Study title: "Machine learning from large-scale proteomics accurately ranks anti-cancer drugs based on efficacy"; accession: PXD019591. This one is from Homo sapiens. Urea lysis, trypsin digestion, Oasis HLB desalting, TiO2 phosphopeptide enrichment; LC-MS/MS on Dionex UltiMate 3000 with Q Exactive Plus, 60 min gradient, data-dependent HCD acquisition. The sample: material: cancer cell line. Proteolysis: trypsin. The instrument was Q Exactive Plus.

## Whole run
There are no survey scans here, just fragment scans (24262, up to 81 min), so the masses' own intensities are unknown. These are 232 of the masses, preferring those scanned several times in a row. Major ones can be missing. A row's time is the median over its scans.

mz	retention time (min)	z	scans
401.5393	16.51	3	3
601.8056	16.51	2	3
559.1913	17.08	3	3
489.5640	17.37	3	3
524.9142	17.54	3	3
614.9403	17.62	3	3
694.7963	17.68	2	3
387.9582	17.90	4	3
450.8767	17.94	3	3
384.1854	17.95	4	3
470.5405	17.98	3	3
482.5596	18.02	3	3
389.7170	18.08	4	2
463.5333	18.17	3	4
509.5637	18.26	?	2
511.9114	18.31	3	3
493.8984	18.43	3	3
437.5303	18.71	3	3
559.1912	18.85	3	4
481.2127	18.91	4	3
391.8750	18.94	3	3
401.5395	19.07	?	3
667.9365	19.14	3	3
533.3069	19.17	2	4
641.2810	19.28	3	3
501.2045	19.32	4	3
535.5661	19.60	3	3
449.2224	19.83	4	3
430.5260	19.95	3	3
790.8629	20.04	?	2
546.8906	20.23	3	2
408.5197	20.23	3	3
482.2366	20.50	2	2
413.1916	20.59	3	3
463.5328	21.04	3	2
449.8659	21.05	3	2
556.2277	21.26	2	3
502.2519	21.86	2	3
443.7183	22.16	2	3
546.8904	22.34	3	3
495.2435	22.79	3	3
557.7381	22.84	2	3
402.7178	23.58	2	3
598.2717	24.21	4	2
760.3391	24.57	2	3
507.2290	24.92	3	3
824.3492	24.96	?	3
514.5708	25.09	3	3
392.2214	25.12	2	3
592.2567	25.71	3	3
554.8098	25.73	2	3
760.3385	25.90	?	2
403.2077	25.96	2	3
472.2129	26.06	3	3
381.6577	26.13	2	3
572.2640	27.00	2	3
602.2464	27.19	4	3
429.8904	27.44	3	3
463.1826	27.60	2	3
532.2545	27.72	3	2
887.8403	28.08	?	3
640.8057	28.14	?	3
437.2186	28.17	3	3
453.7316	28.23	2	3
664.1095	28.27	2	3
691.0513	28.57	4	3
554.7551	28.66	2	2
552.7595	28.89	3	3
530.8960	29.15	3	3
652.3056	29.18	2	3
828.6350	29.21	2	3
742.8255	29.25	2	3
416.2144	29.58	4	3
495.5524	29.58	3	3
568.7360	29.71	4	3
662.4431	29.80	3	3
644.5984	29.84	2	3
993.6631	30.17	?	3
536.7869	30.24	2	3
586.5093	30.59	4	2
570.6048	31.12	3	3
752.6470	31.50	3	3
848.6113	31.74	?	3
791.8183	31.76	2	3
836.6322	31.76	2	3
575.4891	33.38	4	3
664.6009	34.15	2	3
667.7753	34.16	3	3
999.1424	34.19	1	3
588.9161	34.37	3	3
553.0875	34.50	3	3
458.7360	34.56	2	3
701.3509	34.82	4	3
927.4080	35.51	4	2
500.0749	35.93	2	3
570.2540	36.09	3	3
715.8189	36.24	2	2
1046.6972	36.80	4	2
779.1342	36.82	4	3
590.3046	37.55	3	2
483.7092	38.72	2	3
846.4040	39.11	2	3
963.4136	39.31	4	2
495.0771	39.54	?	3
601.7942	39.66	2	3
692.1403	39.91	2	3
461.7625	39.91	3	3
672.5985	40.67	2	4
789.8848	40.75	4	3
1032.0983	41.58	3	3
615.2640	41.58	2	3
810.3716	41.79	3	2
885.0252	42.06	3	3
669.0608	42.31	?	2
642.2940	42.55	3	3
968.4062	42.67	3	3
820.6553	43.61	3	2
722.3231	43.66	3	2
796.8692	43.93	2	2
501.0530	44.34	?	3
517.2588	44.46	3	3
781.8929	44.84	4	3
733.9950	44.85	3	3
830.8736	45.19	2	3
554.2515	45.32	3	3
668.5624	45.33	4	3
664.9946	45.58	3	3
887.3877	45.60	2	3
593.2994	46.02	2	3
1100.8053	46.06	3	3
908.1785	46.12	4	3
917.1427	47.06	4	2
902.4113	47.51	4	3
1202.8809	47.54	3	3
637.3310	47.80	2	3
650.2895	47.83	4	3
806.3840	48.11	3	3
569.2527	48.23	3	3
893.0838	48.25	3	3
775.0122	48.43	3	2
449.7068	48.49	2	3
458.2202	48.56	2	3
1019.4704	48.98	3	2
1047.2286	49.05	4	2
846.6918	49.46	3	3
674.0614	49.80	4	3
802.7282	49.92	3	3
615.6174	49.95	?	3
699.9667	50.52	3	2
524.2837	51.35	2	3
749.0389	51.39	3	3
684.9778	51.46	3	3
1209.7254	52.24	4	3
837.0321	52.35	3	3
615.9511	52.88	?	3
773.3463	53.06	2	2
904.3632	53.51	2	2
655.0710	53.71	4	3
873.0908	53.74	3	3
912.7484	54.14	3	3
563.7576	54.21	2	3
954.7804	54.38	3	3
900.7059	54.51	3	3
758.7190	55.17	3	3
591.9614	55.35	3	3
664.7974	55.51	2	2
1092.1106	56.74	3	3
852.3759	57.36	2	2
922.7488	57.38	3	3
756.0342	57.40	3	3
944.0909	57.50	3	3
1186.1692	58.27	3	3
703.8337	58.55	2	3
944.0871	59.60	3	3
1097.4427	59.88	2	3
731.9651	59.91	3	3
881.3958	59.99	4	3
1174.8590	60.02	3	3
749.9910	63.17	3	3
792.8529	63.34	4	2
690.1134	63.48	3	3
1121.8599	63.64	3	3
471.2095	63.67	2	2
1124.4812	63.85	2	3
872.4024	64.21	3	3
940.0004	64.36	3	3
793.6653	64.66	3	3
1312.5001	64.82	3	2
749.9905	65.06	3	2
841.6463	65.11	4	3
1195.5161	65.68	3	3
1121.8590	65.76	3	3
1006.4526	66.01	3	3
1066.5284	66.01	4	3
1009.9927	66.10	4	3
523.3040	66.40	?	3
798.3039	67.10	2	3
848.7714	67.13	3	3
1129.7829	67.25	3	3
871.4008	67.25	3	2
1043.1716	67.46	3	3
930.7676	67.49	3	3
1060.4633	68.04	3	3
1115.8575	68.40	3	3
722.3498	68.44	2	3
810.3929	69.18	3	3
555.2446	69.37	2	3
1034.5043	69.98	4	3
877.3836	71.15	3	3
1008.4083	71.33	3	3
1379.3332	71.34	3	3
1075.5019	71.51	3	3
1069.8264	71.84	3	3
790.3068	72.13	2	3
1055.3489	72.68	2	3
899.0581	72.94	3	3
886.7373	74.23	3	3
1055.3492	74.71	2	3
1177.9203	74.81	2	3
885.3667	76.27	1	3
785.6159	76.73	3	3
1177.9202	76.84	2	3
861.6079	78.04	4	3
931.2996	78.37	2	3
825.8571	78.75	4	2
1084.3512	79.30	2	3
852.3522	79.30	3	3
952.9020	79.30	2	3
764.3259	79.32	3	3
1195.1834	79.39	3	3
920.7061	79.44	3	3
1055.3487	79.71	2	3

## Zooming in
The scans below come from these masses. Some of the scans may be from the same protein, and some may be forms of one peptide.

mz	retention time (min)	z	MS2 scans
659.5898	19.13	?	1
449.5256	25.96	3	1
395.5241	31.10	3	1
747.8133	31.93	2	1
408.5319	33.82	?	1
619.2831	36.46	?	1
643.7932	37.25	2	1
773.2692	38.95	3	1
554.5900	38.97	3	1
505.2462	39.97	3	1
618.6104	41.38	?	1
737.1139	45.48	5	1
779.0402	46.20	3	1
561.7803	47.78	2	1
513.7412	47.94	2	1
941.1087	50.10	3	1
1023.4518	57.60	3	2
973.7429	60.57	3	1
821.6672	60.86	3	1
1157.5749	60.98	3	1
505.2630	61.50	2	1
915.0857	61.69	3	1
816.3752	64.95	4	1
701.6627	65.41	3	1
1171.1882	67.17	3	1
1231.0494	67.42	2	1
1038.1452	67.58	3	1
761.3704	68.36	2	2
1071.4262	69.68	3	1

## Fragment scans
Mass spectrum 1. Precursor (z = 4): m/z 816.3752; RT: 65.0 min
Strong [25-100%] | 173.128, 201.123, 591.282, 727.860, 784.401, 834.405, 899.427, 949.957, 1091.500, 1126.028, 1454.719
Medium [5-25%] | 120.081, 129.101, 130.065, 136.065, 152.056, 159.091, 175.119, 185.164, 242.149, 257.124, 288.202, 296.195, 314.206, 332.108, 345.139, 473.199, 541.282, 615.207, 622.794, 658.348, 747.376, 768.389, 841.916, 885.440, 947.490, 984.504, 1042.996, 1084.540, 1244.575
ID: SLLQSEQQPS(+79.97)WTDDLPLC(+57.02)HLSGVGSASNR
Estimated confidence: fairly high
Other candidates: SLLQS(+79.97)EQQPSWTDDLPLC(+57.02)HLSGVGSASNR, very low
The fragments leave the site open.
Ions assigned (first sequence): 159.091 is imm. W, 173.128 is a2, 175.119 is y1, 201.123 is b2, 242.149 is int LQ, 257.124 is int QQ, 296.195 is b3-H2O, 314.206 is b3, 332.108 is int TDD, 345.139 is int QSE, 473.199 is int QSEQ, 591.282 is y6, 622.794 is y12++, 658.348 is b6, 727.860 is y14++, 747.376 is y8, 768.389 is b7-H2O, 784.401 is y15++, 834.405 is y9, 841.916 is y16++, 899.427 is y17++, 947.490 is y10, 949.957 is y18++, 1042.996 is y19++, 1084.540 is y11, 1126.028 is y21-H3PO4++, 1244.575 is y12, 1454.719 is y14

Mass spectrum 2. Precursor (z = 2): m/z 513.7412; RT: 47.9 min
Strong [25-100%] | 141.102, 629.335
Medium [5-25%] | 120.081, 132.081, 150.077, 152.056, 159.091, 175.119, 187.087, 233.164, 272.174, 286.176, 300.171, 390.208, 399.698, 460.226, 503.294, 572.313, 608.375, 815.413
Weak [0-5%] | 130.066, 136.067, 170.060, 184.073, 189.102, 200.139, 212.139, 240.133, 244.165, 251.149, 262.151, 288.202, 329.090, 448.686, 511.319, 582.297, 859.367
ID: LWGS(+79.97)IQSR
Estimated confidence: high
Other candidates: none found
Ions assigned: 159.091 is imm. W, 175.119 is y1, 262.151 is y2, 272.174 is a2, 300.171 is b2, 390.208 is y3, 448.686 is y7-NH3++, 503.294 is y4, 572.313 is y5-H3PO4, 629.335 is y6-H3PO4, 815.413 is y7-H3PO4

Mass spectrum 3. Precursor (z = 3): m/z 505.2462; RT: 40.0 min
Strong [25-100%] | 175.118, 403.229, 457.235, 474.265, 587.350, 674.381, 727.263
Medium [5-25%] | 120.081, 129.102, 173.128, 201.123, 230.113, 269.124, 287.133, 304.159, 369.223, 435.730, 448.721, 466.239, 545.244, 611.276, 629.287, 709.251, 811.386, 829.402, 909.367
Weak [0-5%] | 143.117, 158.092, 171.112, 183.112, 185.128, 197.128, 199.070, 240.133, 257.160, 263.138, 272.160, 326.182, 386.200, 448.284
ID: KQSS(+79.97)SEISLAVER
Estimated confidence: low
Other candidates: KQS(+79.97)SSEISLAVER, very low; KQSSS(+79.97)EISLAVER, very low
The fragments leave the site open.
Ions assigned (first sequence): 120.081 is b2-H2O++, 143.117 is int AV-CO, 158.092 is y1-NH3, 171.112 is int AV, 173.128 is int IS-CO, 175.118 is y1, 183.112 is int IS-H2O, 185.128 is int LA, 201.123 is int IS, 240.133 is b2-NH3, 257.160 is b2, 272.160 is int SLA, 287.133 is y2-NH3, 304.159 is y2, 326.182 is b3-H2O, 386.200 is y3-NH3, 403.229 is y3, 457.235 is y4-NH3, 474.265 is y4, 587.350 is y5, 629.287 is y11++, 674.381 is y6, 709.251 is b6-H2O, 727.263 is b6, 829.402 is b8-H3PO4, 909.367 is b8-H2O

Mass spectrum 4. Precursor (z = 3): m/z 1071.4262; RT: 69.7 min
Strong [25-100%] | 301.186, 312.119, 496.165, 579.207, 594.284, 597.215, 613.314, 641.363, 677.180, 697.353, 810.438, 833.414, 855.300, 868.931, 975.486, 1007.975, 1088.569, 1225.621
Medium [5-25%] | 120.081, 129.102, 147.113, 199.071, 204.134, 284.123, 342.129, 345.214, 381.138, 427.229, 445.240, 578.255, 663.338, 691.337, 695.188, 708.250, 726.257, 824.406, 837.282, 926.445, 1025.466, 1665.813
ID: (+42.01)-AS(+79.97)ES(+79.97)DTEEFYDAPEDVHLGGGYPVGSPGK
Estimated confidence: low
Other candidates: (+42.01)-AS(+79.97)ESDT(+79.97)EEFYDAPEDVHLGGGYPVGSPGK, very low; (+42.01)-ASES(+79.97)DT(+79.97)EEFYDAPEDVHLGGGYPVGSPGK, very low
The fragments leave the site open.
Ions assigned (first sequence): 120.081 is imm. F, 129.102 is y1-H2O, 147.113 is y1, 204.134 is y2, 284.123 is int DAP, 301.186 is y3, 312.119 is b3-H3PO4, 342.129 is int PED, 427.229 is y5-H2O, 445.240 is y5, 578.255 is int PEDVH, 613.314 is y13++, 641.363 is y7, 691.337 is int PEDVHL, 695.188 is b6-H3PO4, 824.406 is y17-H2O++, 833.414 is y17++, 868.931 is y18++, 926.445 is y19++, 975.486 is y11, 1007.975 is y20++, 1088.569 is y12, 1225.621 is y13, 1665.813 is y17

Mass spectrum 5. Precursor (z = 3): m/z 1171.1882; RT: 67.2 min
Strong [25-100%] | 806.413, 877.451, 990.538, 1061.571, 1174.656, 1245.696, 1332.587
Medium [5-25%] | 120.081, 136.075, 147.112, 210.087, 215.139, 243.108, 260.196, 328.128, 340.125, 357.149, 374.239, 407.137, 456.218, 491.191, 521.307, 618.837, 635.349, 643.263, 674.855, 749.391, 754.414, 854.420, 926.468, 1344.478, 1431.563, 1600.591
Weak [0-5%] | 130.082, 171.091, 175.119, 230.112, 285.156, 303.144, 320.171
ID: YRTS(+79.97)GS(+79.97)DEEQEGAGAINQNVALAIAGNNFNLK
Estimated confidence: low
Other candidates: YRT(+79.97)S(+79.97)GSDEEQEGAGAINQNVALAIAGNNFNLK, very low; YRT(+79.97)SGS(+79.97)DEEQEGAGAINQNVALAIAGNNFNLK, very low
The fragments leave the site open.
Ions assigned (first sequence): 120.081 is imm. F, 136.075 is imm. Y, 147.112 is y1, 243.108 is int NQ, 260.196 is y2, 285.156 is int NVA, 303.144 is b2-NH3, 320.171 is b2, 357.149 is int NQN, 374.239 is y3, 456.218 is int NQNV, 521.307 is y4, 635.349 is y5, 749.391 is y6, 806.413 is y7, 877.451 is y8, 990.538 is y9, 1061.571 is y10, 1174.656 is y11, 1245.696 is y12, 1344.478 is b11-H3PO4, 1600.591 is b15-H3PO4

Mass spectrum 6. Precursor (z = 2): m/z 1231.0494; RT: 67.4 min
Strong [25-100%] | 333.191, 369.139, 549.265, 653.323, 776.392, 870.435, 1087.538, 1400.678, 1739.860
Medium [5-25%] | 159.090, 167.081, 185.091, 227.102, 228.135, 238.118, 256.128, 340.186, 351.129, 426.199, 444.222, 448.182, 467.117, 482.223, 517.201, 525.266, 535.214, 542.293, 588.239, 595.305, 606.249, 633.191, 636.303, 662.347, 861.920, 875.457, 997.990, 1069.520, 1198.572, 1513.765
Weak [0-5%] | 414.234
ID: (-17.03)-QSST(+79.97)PSAPELGQQPDVNISEWK
Estimated confidence: low
Other candidates: (-17.03)-QS(+79.97)STPSAPELGQQPDVNISEWK, very low; (-17.03)-QSS(+79.97)TPSAPELGQQPDVNISEWK, very low
The fragments leave the site open.
Ions assigned (first sequence): 159.090 is imm. W, 167.081 is int PS-H2O, 185.091 is int PS, 227.102 is int PE, 228.135 is int NI, 238.118 is int PSA-H2O, 256.128 is int PSA, 333.191 is y2, 340.186 is int PEL, 369.139 is b4-H3PO4, 414.234 is int VNIS, 426.199 is int PDVN, 444.222 is y3-H2O, 467.117 is b4, 482.223 is int PSAPE, 525.266 is int PELGQ, 549.265 is y4, 595.305 is int PSAPEL, 633.191 is b6-H2O, 653.323 is int PELGQQ, 662.347 is y5, 776.392 is y6, 861.920 is y15-NH3++, 870.435 is y15++, 875.457 is y7, 997.990 is y18++, 1069.520 is y9-H2O, 1087.538 is y9, 1198.572 is y10-NH3, 1400.678 is y12, 1513.765 is y13, 1739.860 is y15

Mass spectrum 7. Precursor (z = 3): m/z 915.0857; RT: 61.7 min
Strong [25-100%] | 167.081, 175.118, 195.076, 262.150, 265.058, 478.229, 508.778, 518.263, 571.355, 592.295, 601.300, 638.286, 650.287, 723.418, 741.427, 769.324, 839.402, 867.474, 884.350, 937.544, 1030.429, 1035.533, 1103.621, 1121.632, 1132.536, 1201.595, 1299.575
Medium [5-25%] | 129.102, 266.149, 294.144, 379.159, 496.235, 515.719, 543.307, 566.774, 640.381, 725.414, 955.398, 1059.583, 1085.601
ID: EPTSVSENEGISTIPS(+79.97)PVTS(+79.97)PVLSR
Estimated confidence: fairly high
Other candidates: none found
Ions assigned: 175.118 is y1, 262.150 is y2, 265.058 is int PS(+79.97), 496.235 is b5-H2O, 518.263 is y9++, 571.355 is y5, 601.300 is y11-H3PO4++, 640.381 is y6-H3PO4, 650.287 is y11++, 741.427 is y7-H3PO4, 839.402 is y7, 937.544 is y9-H3PO4, 955.398 is b9-H2O, 1030.429 is b10, 1035.533 is y9, 1201.595 is y11-H3PO4, 1299.575 is y11

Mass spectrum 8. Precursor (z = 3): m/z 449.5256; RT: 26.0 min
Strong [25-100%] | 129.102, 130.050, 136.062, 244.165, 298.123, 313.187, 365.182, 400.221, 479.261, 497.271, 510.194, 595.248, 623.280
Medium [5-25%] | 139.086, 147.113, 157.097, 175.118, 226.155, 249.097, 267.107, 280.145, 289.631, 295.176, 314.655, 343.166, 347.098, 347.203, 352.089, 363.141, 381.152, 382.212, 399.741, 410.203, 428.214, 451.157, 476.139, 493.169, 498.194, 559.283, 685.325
ID: NEHELEPSS(+79.97)PK
Estimated confidence: fairly high
Other candidates: NEHELEPS(+79.97)SPK, very low
The fragments leave the site open.
Ions assigned (first sequence): 129.102 is y1-H2O, 147.113 is y1, 157.097 is y3-H3PO4++, 226.155 is y2-H2O, 244.165 is y2, 249.097 is int EH-H2O, 267.107 is int EH, 313.187 is y3-H3PO4, 352.089 is int PSS(+79.97), 363.141 is b3-H2O, 381.152 is b3, 400.221 is y4-H3PO4, 493.169 is b4-NH3, 497.271 is y5-H3PO4, 498.194 is y4, 510.194 is b4, 595.248 is y5, 623.280 is b5

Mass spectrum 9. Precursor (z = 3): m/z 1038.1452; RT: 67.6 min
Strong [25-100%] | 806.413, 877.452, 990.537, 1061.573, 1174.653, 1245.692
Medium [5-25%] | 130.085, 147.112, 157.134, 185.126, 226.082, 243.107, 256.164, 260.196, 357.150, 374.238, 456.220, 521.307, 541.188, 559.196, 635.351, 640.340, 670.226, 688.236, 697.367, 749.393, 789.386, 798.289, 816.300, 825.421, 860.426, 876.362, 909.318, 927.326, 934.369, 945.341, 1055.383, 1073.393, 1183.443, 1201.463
ID: TSGS(+79.97)DEEQEGAGAINQNVALAIAGNNFNLK
Estimated confidence: very low
Other candidates: TS(+79.97)GSDEEQEGAGAINQNVALAIAGNNFNLK, very low; T(+79.97)SGSDEEQEGAGAINQNVALAIAGNNFNLK, very low
The fragments leave the site open.
Ions assigned (first sequence): 130.085 is y1-NH3, 147.112 is y1, 157.134 is int AI-CO, 185.126 is int AI, 243.107 is int NQ, 256.164 is int ALA, 260.196 is y2, 357.150 is int NQN, 374.238 is y3, 456.220 is int NQNV, 521.307 is y4, 559.196 is b6-H3PO4, 635.351 is y5, 688.236 is b7-H3PO4, 749.393 is y6, 789.386 is y7-NH3, 806.413 is y7, 816.300 is b8-H3PO4, 860.426 is y8-NH3, 877.452 is y8, 945.341 is b9-H3PO4, 990.537 is y9, 1061.573 is y10, 1073.393 is b11-H3PO4, 1174.653 is y11, 1201.463 is b13-H3PO4, 1245.692 is y12

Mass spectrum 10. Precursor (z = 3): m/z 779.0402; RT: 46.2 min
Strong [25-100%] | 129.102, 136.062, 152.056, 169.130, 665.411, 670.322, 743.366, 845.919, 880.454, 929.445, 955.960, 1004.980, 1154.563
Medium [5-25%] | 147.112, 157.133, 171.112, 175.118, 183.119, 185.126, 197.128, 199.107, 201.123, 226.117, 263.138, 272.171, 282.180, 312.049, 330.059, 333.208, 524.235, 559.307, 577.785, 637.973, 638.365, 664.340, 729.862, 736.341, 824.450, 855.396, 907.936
ID: TPQPPAEEPPHPLTY(+79.97)SQLPR
Estimated confidence: fairly high
Other candidates: none found
Ions assigned: 171.112 is a2, 175.118 is y1, 199.107 is b2, 272.171 is y2, 524.235 is int PPAEE, 577.785 is y9++, 670.322 is y17+++, 743.366 is y12++, 907.936 is y15++, 929.445 is b9-H2O, 1004.980 is y17++, 1154.563 is y9

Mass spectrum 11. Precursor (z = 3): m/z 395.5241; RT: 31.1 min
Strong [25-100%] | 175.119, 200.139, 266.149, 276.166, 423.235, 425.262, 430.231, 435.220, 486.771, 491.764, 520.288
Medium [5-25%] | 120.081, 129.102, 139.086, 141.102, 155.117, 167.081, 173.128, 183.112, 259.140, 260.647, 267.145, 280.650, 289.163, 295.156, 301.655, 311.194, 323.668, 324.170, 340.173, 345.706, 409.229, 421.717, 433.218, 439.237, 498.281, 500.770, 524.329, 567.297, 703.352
ID: NIRNS(+79.97)PFTR
Estimated confidence: high
Other candidates: none found
Ions assigned: 120.081 is imm. F, 175.119 is y1, 200.139 is a2, 259.140 is y2-NH3, 260.647 is y4++, 276.166 is y2, 295.156 is y5-H3PO4++, 423.235 is y3, 430.231 is y7-H3PO4++, 486.771 is y8-H3PO4++, 498.281 is b4, 520.288 is y4, 567.297 is b5-H3PO4, 703.352 is y6-H3PO4

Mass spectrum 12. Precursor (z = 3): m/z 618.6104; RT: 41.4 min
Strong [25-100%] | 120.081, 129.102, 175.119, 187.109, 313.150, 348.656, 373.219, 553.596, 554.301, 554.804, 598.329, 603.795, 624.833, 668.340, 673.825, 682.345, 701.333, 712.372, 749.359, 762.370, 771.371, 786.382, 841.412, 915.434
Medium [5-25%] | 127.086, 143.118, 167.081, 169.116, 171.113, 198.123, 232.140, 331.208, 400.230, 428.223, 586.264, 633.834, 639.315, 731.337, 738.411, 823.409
ID: DVGRPNFEEGGPTS(+79.97)VGR
Estimated confidence: fairly high
Other candidates: DVGRPNFEEGGPT(+79.97)SVGR, very low
The fragments leave the site open.
Ions assigned (first sequence): 120.081 is imm. F, 175.119 is y1, 187.109 is a2, 232.140 is y2, 313.150 is int GGPT, 331.208 is y3, 348.656 is y6++, 400.230 is y4-H3PO4, 428.223 is b4, 598.329 is y6-H3PO4, 639.315 is b6, 712.372 is y8-H3PO4, 771.371 is y15-H3PO4++, 786.382 is b7, 841.412 is y9-H3PO4, 915.434 is b8

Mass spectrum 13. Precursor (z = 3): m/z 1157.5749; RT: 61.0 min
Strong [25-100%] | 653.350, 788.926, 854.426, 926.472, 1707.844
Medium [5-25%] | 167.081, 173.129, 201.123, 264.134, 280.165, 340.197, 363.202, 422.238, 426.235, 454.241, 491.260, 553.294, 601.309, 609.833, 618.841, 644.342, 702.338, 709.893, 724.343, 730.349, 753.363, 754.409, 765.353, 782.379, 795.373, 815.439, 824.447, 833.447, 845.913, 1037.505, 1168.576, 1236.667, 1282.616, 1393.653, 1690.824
ID: S(+79.97)PPVQPHTPVTISLGTAPSLQNNQPVEFNHAI
Estimated confidence: fairly high
Other candidates: none found
Ions assigned: 167.081 is b2-H3PO4, 173.129 is int VT-CO, 201.123 is int VT, 264.134 is b3-H3PO4, 340.197 is y3, 363.202 is b4-H3PO4, 422.238 is int PPVQ, 426.235 is int PSLQ, 454.241 is y4, 491.260 is b5-H3PO4, 601.309 is y5, 618.841 is b12-H3PO4++, 702.338 is b13-H2O++, 724.343 is int PVEFNH, 730.349 is y6, 833.447 is b17-H3PO4++, 845.913 is y15-NH3++, 854.426 is y15++, 926.472 is y8, 1037.505 is y9-NH3, 1168.576 is y10, 1236.667 is b12-H3PO4, 1282.616 is y11, 1393.653 is y12-NH3, 1690.824 is y15-NH3, 1707.844 is y15

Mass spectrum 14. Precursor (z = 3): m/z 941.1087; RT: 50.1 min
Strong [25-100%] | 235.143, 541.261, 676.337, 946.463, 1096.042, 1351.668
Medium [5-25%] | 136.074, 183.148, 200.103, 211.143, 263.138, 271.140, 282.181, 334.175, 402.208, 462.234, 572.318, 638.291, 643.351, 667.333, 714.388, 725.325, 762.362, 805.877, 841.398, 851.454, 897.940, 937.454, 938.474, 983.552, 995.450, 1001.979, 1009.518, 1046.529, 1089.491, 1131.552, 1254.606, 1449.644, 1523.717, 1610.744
ID: YVAQAGLEPLASGDPSASASHAAGITGS(+79.97)R
Estimated confidence: medium
Other candidates: YVAQAGLEPLASGDPSASASHAAGIT(+79.97)GSR, very low
The fragments leave the site open.
Ions assigned (first sequence): 136.074 is imm. Y, 183.148 is int PL-CO, 200.103 is int AQ, 211.143 is int PL, 235.143 is a2, 263.138 is b2, 271.140 is int AQA, 282.181 is int PLA, 334.175 is b3, 402.208 is y4-H3PO4, 462.234 is b4, 541.261 is int PLASGD, 572.318 is y6-H3PO4, 643.351 is y7-H3PO4, 676.337 is y15-H3PO4++, 714.388 is y8-H3PO4, 725.325 is y15++, 762.362 is y17-H3PO4++, 805.877 is y18-H3PO4++, 841.398 is y19-H3PO4++, 897.940 is y20-H3PO4++, 938.474 is y10-H3PO4, 946.463 is y21-H3PO4++, 995.450 is y21++, 1009.518 is y11-H3PO4, 1131.552 is y25-H3PO4++, 1254.606 is y14-H3PO4, 1351.668 is y15-H3PO4, 1449.644 is y15, 1523.717 is y17-H3PO4

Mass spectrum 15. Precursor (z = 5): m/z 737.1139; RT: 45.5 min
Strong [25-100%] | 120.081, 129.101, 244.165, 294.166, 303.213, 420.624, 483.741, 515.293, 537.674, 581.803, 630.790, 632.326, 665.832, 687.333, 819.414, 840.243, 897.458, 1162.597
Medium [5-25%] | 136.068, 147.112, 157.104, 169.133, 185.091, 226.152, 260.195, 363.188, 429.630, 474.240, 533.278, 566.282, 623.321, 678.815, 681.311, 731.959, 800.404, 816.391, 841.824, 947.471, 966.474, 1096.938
ID: M(+15.99)LPHAPGVQMQAIPEDAVHEDS(+79.97)GDEDGEDPDKR
Estimated confidence: low
Other candidates: none found
Ions assigned: 303.213 is y2, 474.240 is b9++, 515.293 is y4, 630.790 is b12-NH3++, 687.333 is b13-NH3++, 819.414 is b8, 841.824 is y15-H3PO4++, 947.471 is b9

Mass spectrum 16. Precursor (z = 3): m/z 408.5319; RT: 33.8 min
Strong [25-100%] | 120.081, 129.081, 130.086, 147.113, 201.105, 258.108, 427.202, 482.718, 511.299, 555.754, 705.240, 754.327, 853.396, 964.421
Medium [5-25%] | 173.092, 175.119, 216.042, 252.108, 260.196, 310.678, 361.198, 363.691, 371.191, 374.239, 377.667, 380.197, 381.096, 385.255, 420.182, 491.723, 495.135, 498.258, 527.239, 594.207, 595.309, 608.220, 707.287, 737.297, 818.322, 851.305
ID: IGAEVY(+79.97)HNLK
Estimated confidence: high
Other candidates: none found
Ions assigned: 130.086 is y1-NH3, 147.113 is y1, 216.042 is imm. Y(ph), 252.108 is int HN, 258.108 is int GAE, 260.196 is y2, 371.191 is b4, 374.239 is y3, 377.667 is y5++, 381.096 is int Y(+79.97)H, 427.202 is y6++, 482.718 is y7-H2O++, 491.723 is y7++, 495.135 is int Y(+79.97)HN, 511.299 is y4, 527.239 is y8++, 555.754 is y9++, 594.207 is int VY(+79.97)HN, 608.220 is int Y(+79.97)HNL, 737.297 is y5-NH3, 754.327 is y5, 853.396 is y6, 964.421 is y7-H2O

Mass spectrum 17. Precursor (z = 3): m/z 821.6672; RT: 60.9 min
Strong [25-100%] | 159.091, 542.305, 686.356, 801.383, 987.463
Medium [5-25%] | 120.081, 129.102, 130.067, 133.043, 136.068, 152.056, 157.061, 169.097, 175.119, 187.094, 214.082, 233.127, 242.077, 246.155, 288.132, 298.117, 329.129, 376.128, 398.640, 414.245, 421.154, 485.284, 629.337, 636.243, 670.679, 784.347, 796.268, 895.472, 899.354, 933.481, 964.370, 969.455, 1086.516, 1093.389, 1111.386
ID: EWPYC(+57.02)SQC(+57.02)PAVWN(+0.98)GSGAVS(+79.97)AR
Estimated confidence: fairly high
Other candidates: none found
Ions assigned: 133.043 is imm. C(cam), 159.091 is imm. W, 169.097 is int PA, 175.119 is y1, 246.155 is y2, 288.132 is a2, 298.117 is b2-H2O, 376.128 is int C(+57.02)SQ, 414.245 is y4-H3PO4, 421.154 is int PYC(+57.02), 485.284 is y5-H3PO4, 542.305 is y6-H3PO4, 629.337 is y7-H3PO4, 636.243 is int PYC(+57.02)SQ, 686.356 is y8-H3PO4, 784.347 is y8, 796.268 is int PYC(+57.02)SQC(+57.02), 801.383 is y9-H3PO4, 899.354 is y9, 987.463 is y10-H3PO4, 1086.516 is y11-H3PO4, 1093.389 is b8-H2O, 1111.386 is b8

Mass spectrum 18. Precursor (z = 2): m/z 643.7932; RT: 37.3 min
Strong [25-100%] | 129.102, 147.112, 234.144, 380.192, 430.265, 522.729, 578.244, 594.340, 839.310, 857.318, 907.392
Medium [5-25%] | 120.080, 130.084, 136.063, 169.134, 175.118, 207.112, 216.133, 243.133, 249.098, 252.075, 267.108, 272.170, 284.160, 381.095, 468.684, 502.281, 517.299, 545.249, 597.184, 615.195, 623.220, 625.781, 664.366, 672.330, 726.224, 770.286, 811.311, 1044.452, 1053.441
ID: IEHY(+79.97)FSPVSK
Estimated confidence: high
Other candidates: none found
Ions assigned: 120.080 is imm. F, 129.102 is y1-H2O, 130.084 is y1-NH3, 147.112 is y1, 216.133 is y2-H2O, 234.144 is y2, 243.133 is b2, 249.098 is int EH-H2O, 267.108 is int EH, 284.160 is int SPV, 380.192 is b3, 381.095 is int HY(+79.97), 430.265 is y4, 468.684 is b7-H2O++, 517.299 is y5, 522.729 is y8++, 578.244 is y9-H2O++, 615.195 is int HY(+79.97)FS, 623.220 is b4, 664.366 is y6, 770.286 is b5, 839.310 is b6-H2O, 857.318 is b6, 907.392 is y7, 1044.452 is y8, 1053.441 is b8

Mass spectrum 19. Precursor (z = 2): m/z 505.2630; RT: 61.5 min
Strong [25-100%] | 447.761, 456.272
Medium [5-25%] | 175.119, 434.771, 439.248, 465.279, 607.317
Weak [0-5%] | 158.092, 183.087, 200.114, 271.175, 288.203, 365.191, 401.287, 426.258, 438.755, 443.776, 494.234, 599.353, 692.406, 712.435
ID: not identified

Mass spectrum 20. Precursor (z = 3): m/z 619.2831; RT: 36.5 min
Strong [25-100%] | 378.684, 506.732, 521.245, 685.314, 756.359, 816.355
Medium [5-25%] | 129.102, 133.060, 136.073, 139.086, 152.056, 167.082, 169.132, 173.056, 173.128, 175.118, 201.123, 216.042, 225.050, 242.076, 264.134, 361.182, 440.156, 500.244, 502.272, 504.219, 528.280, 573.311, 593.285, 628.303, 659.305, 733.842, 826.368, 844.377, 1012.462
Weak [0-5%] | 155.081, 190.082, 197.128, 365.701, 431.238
ID: RLDDQESPVY(+79.97)AAQQR
Estimated confidence: high
Other candidates: none found
Ions assigned: 136.073 is imm. Y, 175.118 is y1, 216.042 is imm. Y(ph), 431.238 is y3, 440.156 is int PVY(+79.97), 500.244 is b4, 502.272 is y4, 506.732 is y8++, 573.311 is y5, 628.303 is b5, 826.368 is b7-H2O, 844.377 is b7, 1012.462 is y8

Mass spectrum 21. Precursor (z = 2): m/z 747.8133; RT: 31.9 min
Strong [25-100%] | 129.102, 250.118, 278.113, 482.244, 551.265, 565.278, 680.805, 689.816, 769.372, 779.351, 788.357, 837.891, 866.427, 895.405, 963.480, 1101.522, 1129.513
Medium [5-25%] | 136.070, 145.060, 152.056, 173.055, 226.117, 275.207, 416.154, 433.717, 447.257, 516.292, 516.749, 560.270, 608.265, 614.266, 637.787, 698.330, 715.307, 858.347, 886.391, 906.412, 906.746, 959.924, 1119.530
ID: NYSS(+79.97)PPPC(+57.02)HLSR
Estimated confidence: fairly high
Other candidates: none found
Ions assigned: 250.118 is a2, 278.113 is b2, 433.717 is y7++, 482.244 is y8++, 516.749 is y9-H3PO4++, 560.270 is y10-H3PO4++, 769.372 is y6, 866.427 is y7, 963.480 is y8, 1119.530 is y10-H3PO4

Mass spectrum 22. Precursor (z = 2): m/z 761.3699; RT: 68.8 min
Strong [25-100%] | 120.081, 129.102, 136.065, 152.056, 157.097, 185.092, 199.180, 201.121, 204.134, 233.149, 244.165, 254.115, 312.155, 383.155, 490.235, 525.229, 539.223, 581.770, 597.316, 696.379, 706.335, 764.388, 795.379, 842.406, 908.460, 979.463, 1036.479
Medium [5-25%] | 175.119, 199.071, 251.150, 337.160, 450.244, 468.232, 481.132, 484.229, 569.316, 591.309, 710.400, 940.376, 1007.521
ID: SPS(+79.97)ELFAQHIVTI
Estimated confidence: medium
Other candidates: S(+79.97)PSELFAQHIVTI, very low
The fragments leave the site open.
Ions assigned (first sequence): 120.081 is imm. F, 157.097 is a2, 185.092 is b2, 233.149 is y2, 254.115 is b3-H3PO4, 337.160 is int AQH, 383.155 is b4-H3PO4, 450.244 is int AQHI, 481.132 is b4, 484.229 is int FAQH, 490.235 is b9-H3PO4++, 539.223 is b9++, 842.406 is b8-H3PO4, 940.376 is b8, 979.463 is b9-H3PO4

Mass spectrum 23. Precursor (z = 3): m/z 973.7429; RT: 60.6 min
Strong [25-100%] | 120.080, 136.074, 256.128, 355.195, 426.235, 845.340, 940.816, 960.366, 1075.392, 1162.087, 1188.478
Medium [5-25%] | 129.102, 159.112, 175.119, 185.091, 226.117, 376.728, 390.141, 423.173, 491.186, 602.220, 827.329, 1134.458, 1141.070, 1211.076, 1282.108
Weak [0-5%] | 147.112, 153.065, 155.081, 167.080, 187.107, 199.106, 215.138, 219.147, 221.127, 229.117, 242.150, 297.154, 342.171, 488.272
ID: SVYDGPEQEEYSTFVIDDPQETY(+79.97)K
Estimated confidence: fairly high
Other candidates: none found
Ions assigned: 120.080 is imm. F, 129.102 is y1-H2O, 136.074 is imm. Y, 147.112 is y1, 155.081 is int GP, 159.112 is a2, 187.107 is b2, 226.117 is int PQ, 229.117 is int ID, 390.141 is y2, 423.173 is y6++, 491.186 is y3, 602.220 is y4-H2O, 827.329 is y6-H2O, 845.340 is y6, 960.366 is y7, 1075.392 is y8, 1134.458 is b10, 1188.478 is y9

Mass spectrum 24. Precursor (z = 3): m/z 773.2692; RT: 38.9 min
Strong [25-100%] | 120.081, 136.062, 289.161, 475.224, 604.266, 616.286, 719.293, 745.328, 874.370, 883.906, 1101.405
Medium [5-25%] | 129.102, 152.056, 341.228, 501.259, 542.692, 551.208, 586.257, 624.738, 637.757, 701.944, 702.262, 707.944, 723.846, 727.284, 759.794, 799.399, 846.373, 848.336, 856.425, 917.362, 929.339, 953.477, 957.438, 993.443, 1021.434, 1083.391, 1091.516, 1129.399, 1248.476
ID: RIAC(+57.02)DEEFS(+79.97)DS(+79.97)EDEGEGGR
Estimated confidence: high
Other candidates: none found
Ions assigned: 120.081 is imm. F, 289.161 is y3, 341.228 is b3, 475.224 is y5, 501.259 is b4, 586.257 is y6-H2O, 604.266 is y6, 616.286 is b5, 702.262 is y7-NH3, 719.293 is y7, 745.328 is b6, 846.373 is a7, 848.336 is y8, 874.370 is b7, 917.362 is y9-H3PO4, 993.443 is a8, 1021.434 is b8

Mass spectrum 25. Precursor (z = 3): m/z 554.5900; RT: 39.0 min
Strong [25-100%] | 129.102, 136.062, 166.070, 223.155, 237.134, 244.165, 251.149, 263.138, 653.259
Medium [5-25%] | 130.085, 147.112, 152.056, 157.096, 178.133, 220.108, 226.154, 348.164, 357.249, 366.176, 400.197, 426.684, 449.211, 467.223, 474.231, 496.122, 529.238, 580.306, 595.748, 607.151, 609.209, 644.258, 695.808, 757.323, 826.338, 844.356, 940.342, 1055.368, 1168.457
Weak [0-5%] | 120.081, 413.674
ID: HLDTLTEHY(+79.97)DIPK
Estimated confidence: high
Other candidates: none found
Ions assigned: 129.102 is y1-H2O, 130.085 is y1-NH3, 147.112 is y1, 223.155 is a2, 226.154 is y2-H2O, 244.165 is y2, 251.149 is b2, 348.164 is b3-H2O, 357.249 is y3, 366.176 is b3, 426.684 is y6++, 449.211 is b4-H2O, 467.223 is b4, 474.231 is b8++, 496.122 is int HY(+79.97)D, 580.306 is b5, 595.748 is b9++, 609.209 is int HY(+79.97)DI, 644.258 is b10-H2O++, 653.259 is b10++

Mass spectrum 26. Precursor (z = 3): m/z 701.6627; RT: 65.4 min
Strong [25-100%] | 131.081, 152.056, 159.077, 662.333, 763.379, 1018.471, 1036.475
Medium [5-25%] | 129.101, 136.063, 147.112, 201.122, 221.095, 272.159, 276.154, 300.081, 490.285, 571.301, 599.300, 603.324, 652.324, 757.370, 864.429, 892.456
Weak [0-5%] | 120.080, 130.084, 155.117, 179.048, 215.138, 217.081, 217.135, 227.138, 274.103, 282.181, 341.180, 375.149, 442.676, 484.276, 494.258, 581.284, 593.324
ID: SALSSELS(+79.97)LVGDTTGDTLEK
Estimated confidence: low
Other candidates: SALS(+79.97)SELSLVGDTTGDTLEK, very low; SALSS(+79.97)ELSLVGDTTGDTLEK, very low
The fragments leave the site open.
Ions assigned (first sequence): 129.101 is y1-H2O, 130.084 is y1-NH3, 131.081 is a2, 147.112 is y1, 159.077 is b2, 201.122 is int LS, 215.138 is int TL, 217.081 is int SE, 272.159 is b3, 274.103 is int GDT, 276.154 is y2, 341.180 is b4-H2O, 375.149 is int GDTT, 490.285 is y4, 662.333 is y6, 757.370 is b8-H3PO4, 763.379 is y7, 864.429 is y8, 1018.471 is y10-H2O, 1036.475 is y10

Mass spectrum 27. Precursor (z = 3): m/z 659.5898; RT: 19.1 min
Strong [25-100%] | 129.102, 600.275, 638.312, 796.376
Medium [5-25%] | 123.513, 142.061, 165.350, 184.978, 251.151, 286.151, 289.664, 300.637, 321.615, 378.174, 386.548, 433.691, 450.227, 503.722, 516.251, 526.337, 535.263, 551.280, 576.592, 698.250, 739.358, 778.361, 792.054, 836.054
ID: S(+79.97)RTGSESS(+79.97)QTGTSTTSSR
Estimated confidence: very low
Other candidates: SRTGS(+79.97)ESS(+79.97)QTGTSTTSSR, very low; S(+79.97)RTGSES(+79.97)SQTGTSTTSSR, very low; SRT(+79.97)GSESS(+79.97)QTGTSTTSSR, very low
The fragments leave the site open.
Ions assigned (first sequence): 300.637 is b6-H3PO4++, 450.227 is y4, 551.280 is y5, 600.275 is b6-H3PO4, 638.312 is y6, 698.250 is b6, 739.358 is y7, 778.361 is y8-H2O, 796.376 is y8

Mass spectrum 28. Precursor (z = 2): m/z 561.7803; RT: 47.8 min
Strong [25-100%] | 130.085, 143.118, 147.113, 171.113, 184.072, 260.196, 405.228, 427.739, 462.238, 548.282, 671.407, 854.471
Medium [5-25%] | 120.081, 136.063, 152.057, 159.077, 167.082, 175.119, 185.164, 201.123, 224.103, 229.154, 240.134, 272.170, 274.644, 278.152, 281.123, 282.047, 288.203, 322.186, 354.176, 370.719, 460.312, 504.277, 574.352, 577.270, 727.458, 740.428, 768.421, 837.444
ID: GLNS(+79.97)PNSILK
Estimated confidence: high
Other candidates: none found
Ions assigned: 130.085 is y1-NH3, 143.118 is a2, 147.113 is y1, 171.113 is b2, 201.123 is int SI, 260.196 is y2, 282.047 is int NS(+79.97), 354.176 is b4-H3PO4, 370.719 is y7-H3PO4++, 427.739 is y8-H3PO4++, 460.312 is y4, 574.352 is y5, 671.407 is y6, 740.428 is y7-H3PO4, 854.471 is y8-H3PO4

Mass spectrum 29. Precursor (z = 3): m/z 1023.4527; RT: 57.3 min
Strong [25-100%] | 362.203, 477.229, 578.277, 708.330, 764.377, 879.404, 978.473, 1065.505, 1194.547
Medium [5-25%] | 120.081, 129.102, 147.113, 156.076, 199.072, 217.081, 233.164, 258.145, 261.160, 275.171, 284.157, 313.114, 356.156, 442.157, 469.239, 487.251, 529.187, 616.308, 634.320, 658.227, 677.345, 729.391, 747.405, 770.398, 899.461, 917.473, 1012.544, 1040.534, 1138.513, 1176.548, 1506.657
ID: LFSGTQISTIAESEDS(+79.97)QESVDSVTDSQK
Estimated confidence: low
Other candidates: LFSGTQISTIAES(+79.97)EDSQESVDSVTDSQK, very low; LFSGTQIST(+79.97)IAESEDSQESVDSVTDSQK, very low; LFSGTQIS(+79.97)TIAESEDSQESVDSVTDSQK, very low
The fragments leave the site open.
Ions assigned (first sequence): 120.081 is imm. F, 129.102 is y1-H2O, 147.113 is y1, 199.072 is int ES-H2O, 217.081 is int ES, 233.164 is a2, 258.145 is y2-NH3, 261.160 is b2, 275.171 is y2, 362.203 is y3, 477.229 is y4, 578.277 is y5, 616.308 is b6-H2O, 634.320 is b6, 677.345 is y6, 729.391 is b7-H2O, 747.405 is b7, 764.377 is y7, 879.404 is y8, 917.473 is b9-H2O, 978.473 is y9, 1065.505 is y10, 1194.547 is y11, 1506.657 is y14-H3PO4

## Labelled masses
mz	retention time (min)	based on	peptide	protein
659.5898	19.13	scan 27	S(+79.97)RTGSESS(+79.97)QTGTSTTSSR (only a guess)	EIF4B, if the peptide is right
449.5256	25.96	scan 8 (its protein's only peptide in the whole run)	NEHELEPSS(+79.97)PK (site uncertain)	PHF6 (rests on one peptide)
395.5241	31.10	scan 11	NIRNS(+79.97)PFTR	RBBP6
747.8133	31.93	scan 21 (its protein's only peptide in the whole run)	NYSS(+79.97)PPPC(+57.02)HLSR	NFX1 (rests on one peptide)
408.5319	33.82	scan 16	IGAEVY(+79.97)HNLK	ENO1
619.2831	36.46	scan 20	RLDDQESPVY(+79.97)AAQQR	SIN3A
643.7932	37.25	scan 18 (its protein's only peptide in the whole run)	IEHY(+79.97)FSPVSK	FAM111A (rests on one peptide)
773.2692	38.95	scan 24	RIAC(+57.02)DEEFS(+79.97)DS(+79.97)EDEGEGGR	HDAC2
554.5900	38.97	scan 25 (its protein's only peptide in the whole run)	HLDTLTEHY(+79.97)DIPK	FAM32A (rests on one peptide)
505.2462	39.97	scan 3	KQSS(+79.97)SEISLAVER (site uncertain)	PRRC2A
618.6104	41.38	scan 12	DVGRPNFEEGGPTS(+79.97)VGR (site uncertain)	GIGYF2
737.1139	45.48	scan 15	M(+15.99)LPHAPGVQMQAIPEDAVHEDS(+79.97)GDEDGEDPDKR (uncertain)	HDAC2, if the peptide is right
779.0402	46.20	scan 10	TPQPPAEEPPHPLTY(+79.97)SQLPR	CASKIN2
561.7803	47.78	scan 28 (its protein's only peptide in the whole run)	GLNS(+79.97)PNSILK	TTK (rests on one peptide)
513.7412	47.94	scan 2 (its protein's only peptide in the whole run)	LWGS(+79.97)IQSR	PRAME (rests on one peptide)
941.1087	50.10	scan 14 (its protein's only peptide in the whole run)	YVAQAGLEPLASGDPSASASHAAGITGS(+79.97)R (site uncertain)	USP19 (rests on one peptide)
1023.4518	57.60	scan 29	LFSGTQISTIAESEDS(+79.97)QESVDSVTDSQK (site uncertain)	a variant or close relative of CREB1
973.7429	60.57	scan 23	SVYDGPEQEEYSTFVIDDPQETY(+79.97)K	RASA3
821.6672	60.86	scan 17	EWPYC(+57.02)SQC(+57.02)PAVWN(+0.98)GSGAVS(+79.97)AR	STXBP3
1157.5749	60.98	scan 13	S(+79.97)PPVQPHTPVTISLGTAPSLQNNQPVEFNHAI	SIN3A
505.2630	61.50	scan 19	unassigned	-
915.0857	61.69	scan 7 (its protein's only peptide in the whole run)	EPTSVSENEGISTIPS(+79.97)PVTS(+79.97)PVLSR	DDHD1 (rests on one peptide)
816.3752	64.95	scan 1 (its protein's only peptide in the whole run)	SLLQSEQQPS(+79.97)WTDDLPLC(+57.02)HLSGVGSASNR (site uncertain)	TAB1 (rests on one peptide)
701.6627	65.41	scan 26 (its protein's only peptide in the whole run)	SALSSELS(+79.97)LVGDTTGDTLEK (site uncertain)	CREBBP (rests on one peptide)
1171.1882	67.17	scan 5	YRTS(+79.97)GS(+79.97)DEEQEGAGAINQNVALAIAGNNFNLK (site uncertain)	DOCK8
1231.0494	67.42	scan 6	(-17.03)-QSST(+79.97)PSAPELGQQPDVNISEWK (site uncertain)	PHKB
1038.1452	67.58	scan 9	TSGS(+79.97)DEEQEGAGAINQNVALAIAGNNFNLK (site uncertain)	DOCK8
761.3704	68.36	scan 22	SPS(+79.97)ELFAQHIVTI (site uncertain)	THRAP3
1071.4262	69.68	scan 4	(+42.01)-AS(+79.97)ES(+79.97)DTEEFYDAPEDVHLGGGYPVGSPGK (site uncertain)	WDR44

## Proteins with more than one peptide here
- Scans 5 and 9: 2 peptides of Dedicator of cytokinesis protein 8 (DOCK8, Q8NF50). These scans cover residues 1240-1271 of its 2099 residues.
- Scans 13 and 20: 2 peptides of Paired amphipathic helix protein Sin3a (SIN3A, Q96ST3). These scans cover residues 4-18 and 277-308 of its 1273 residues.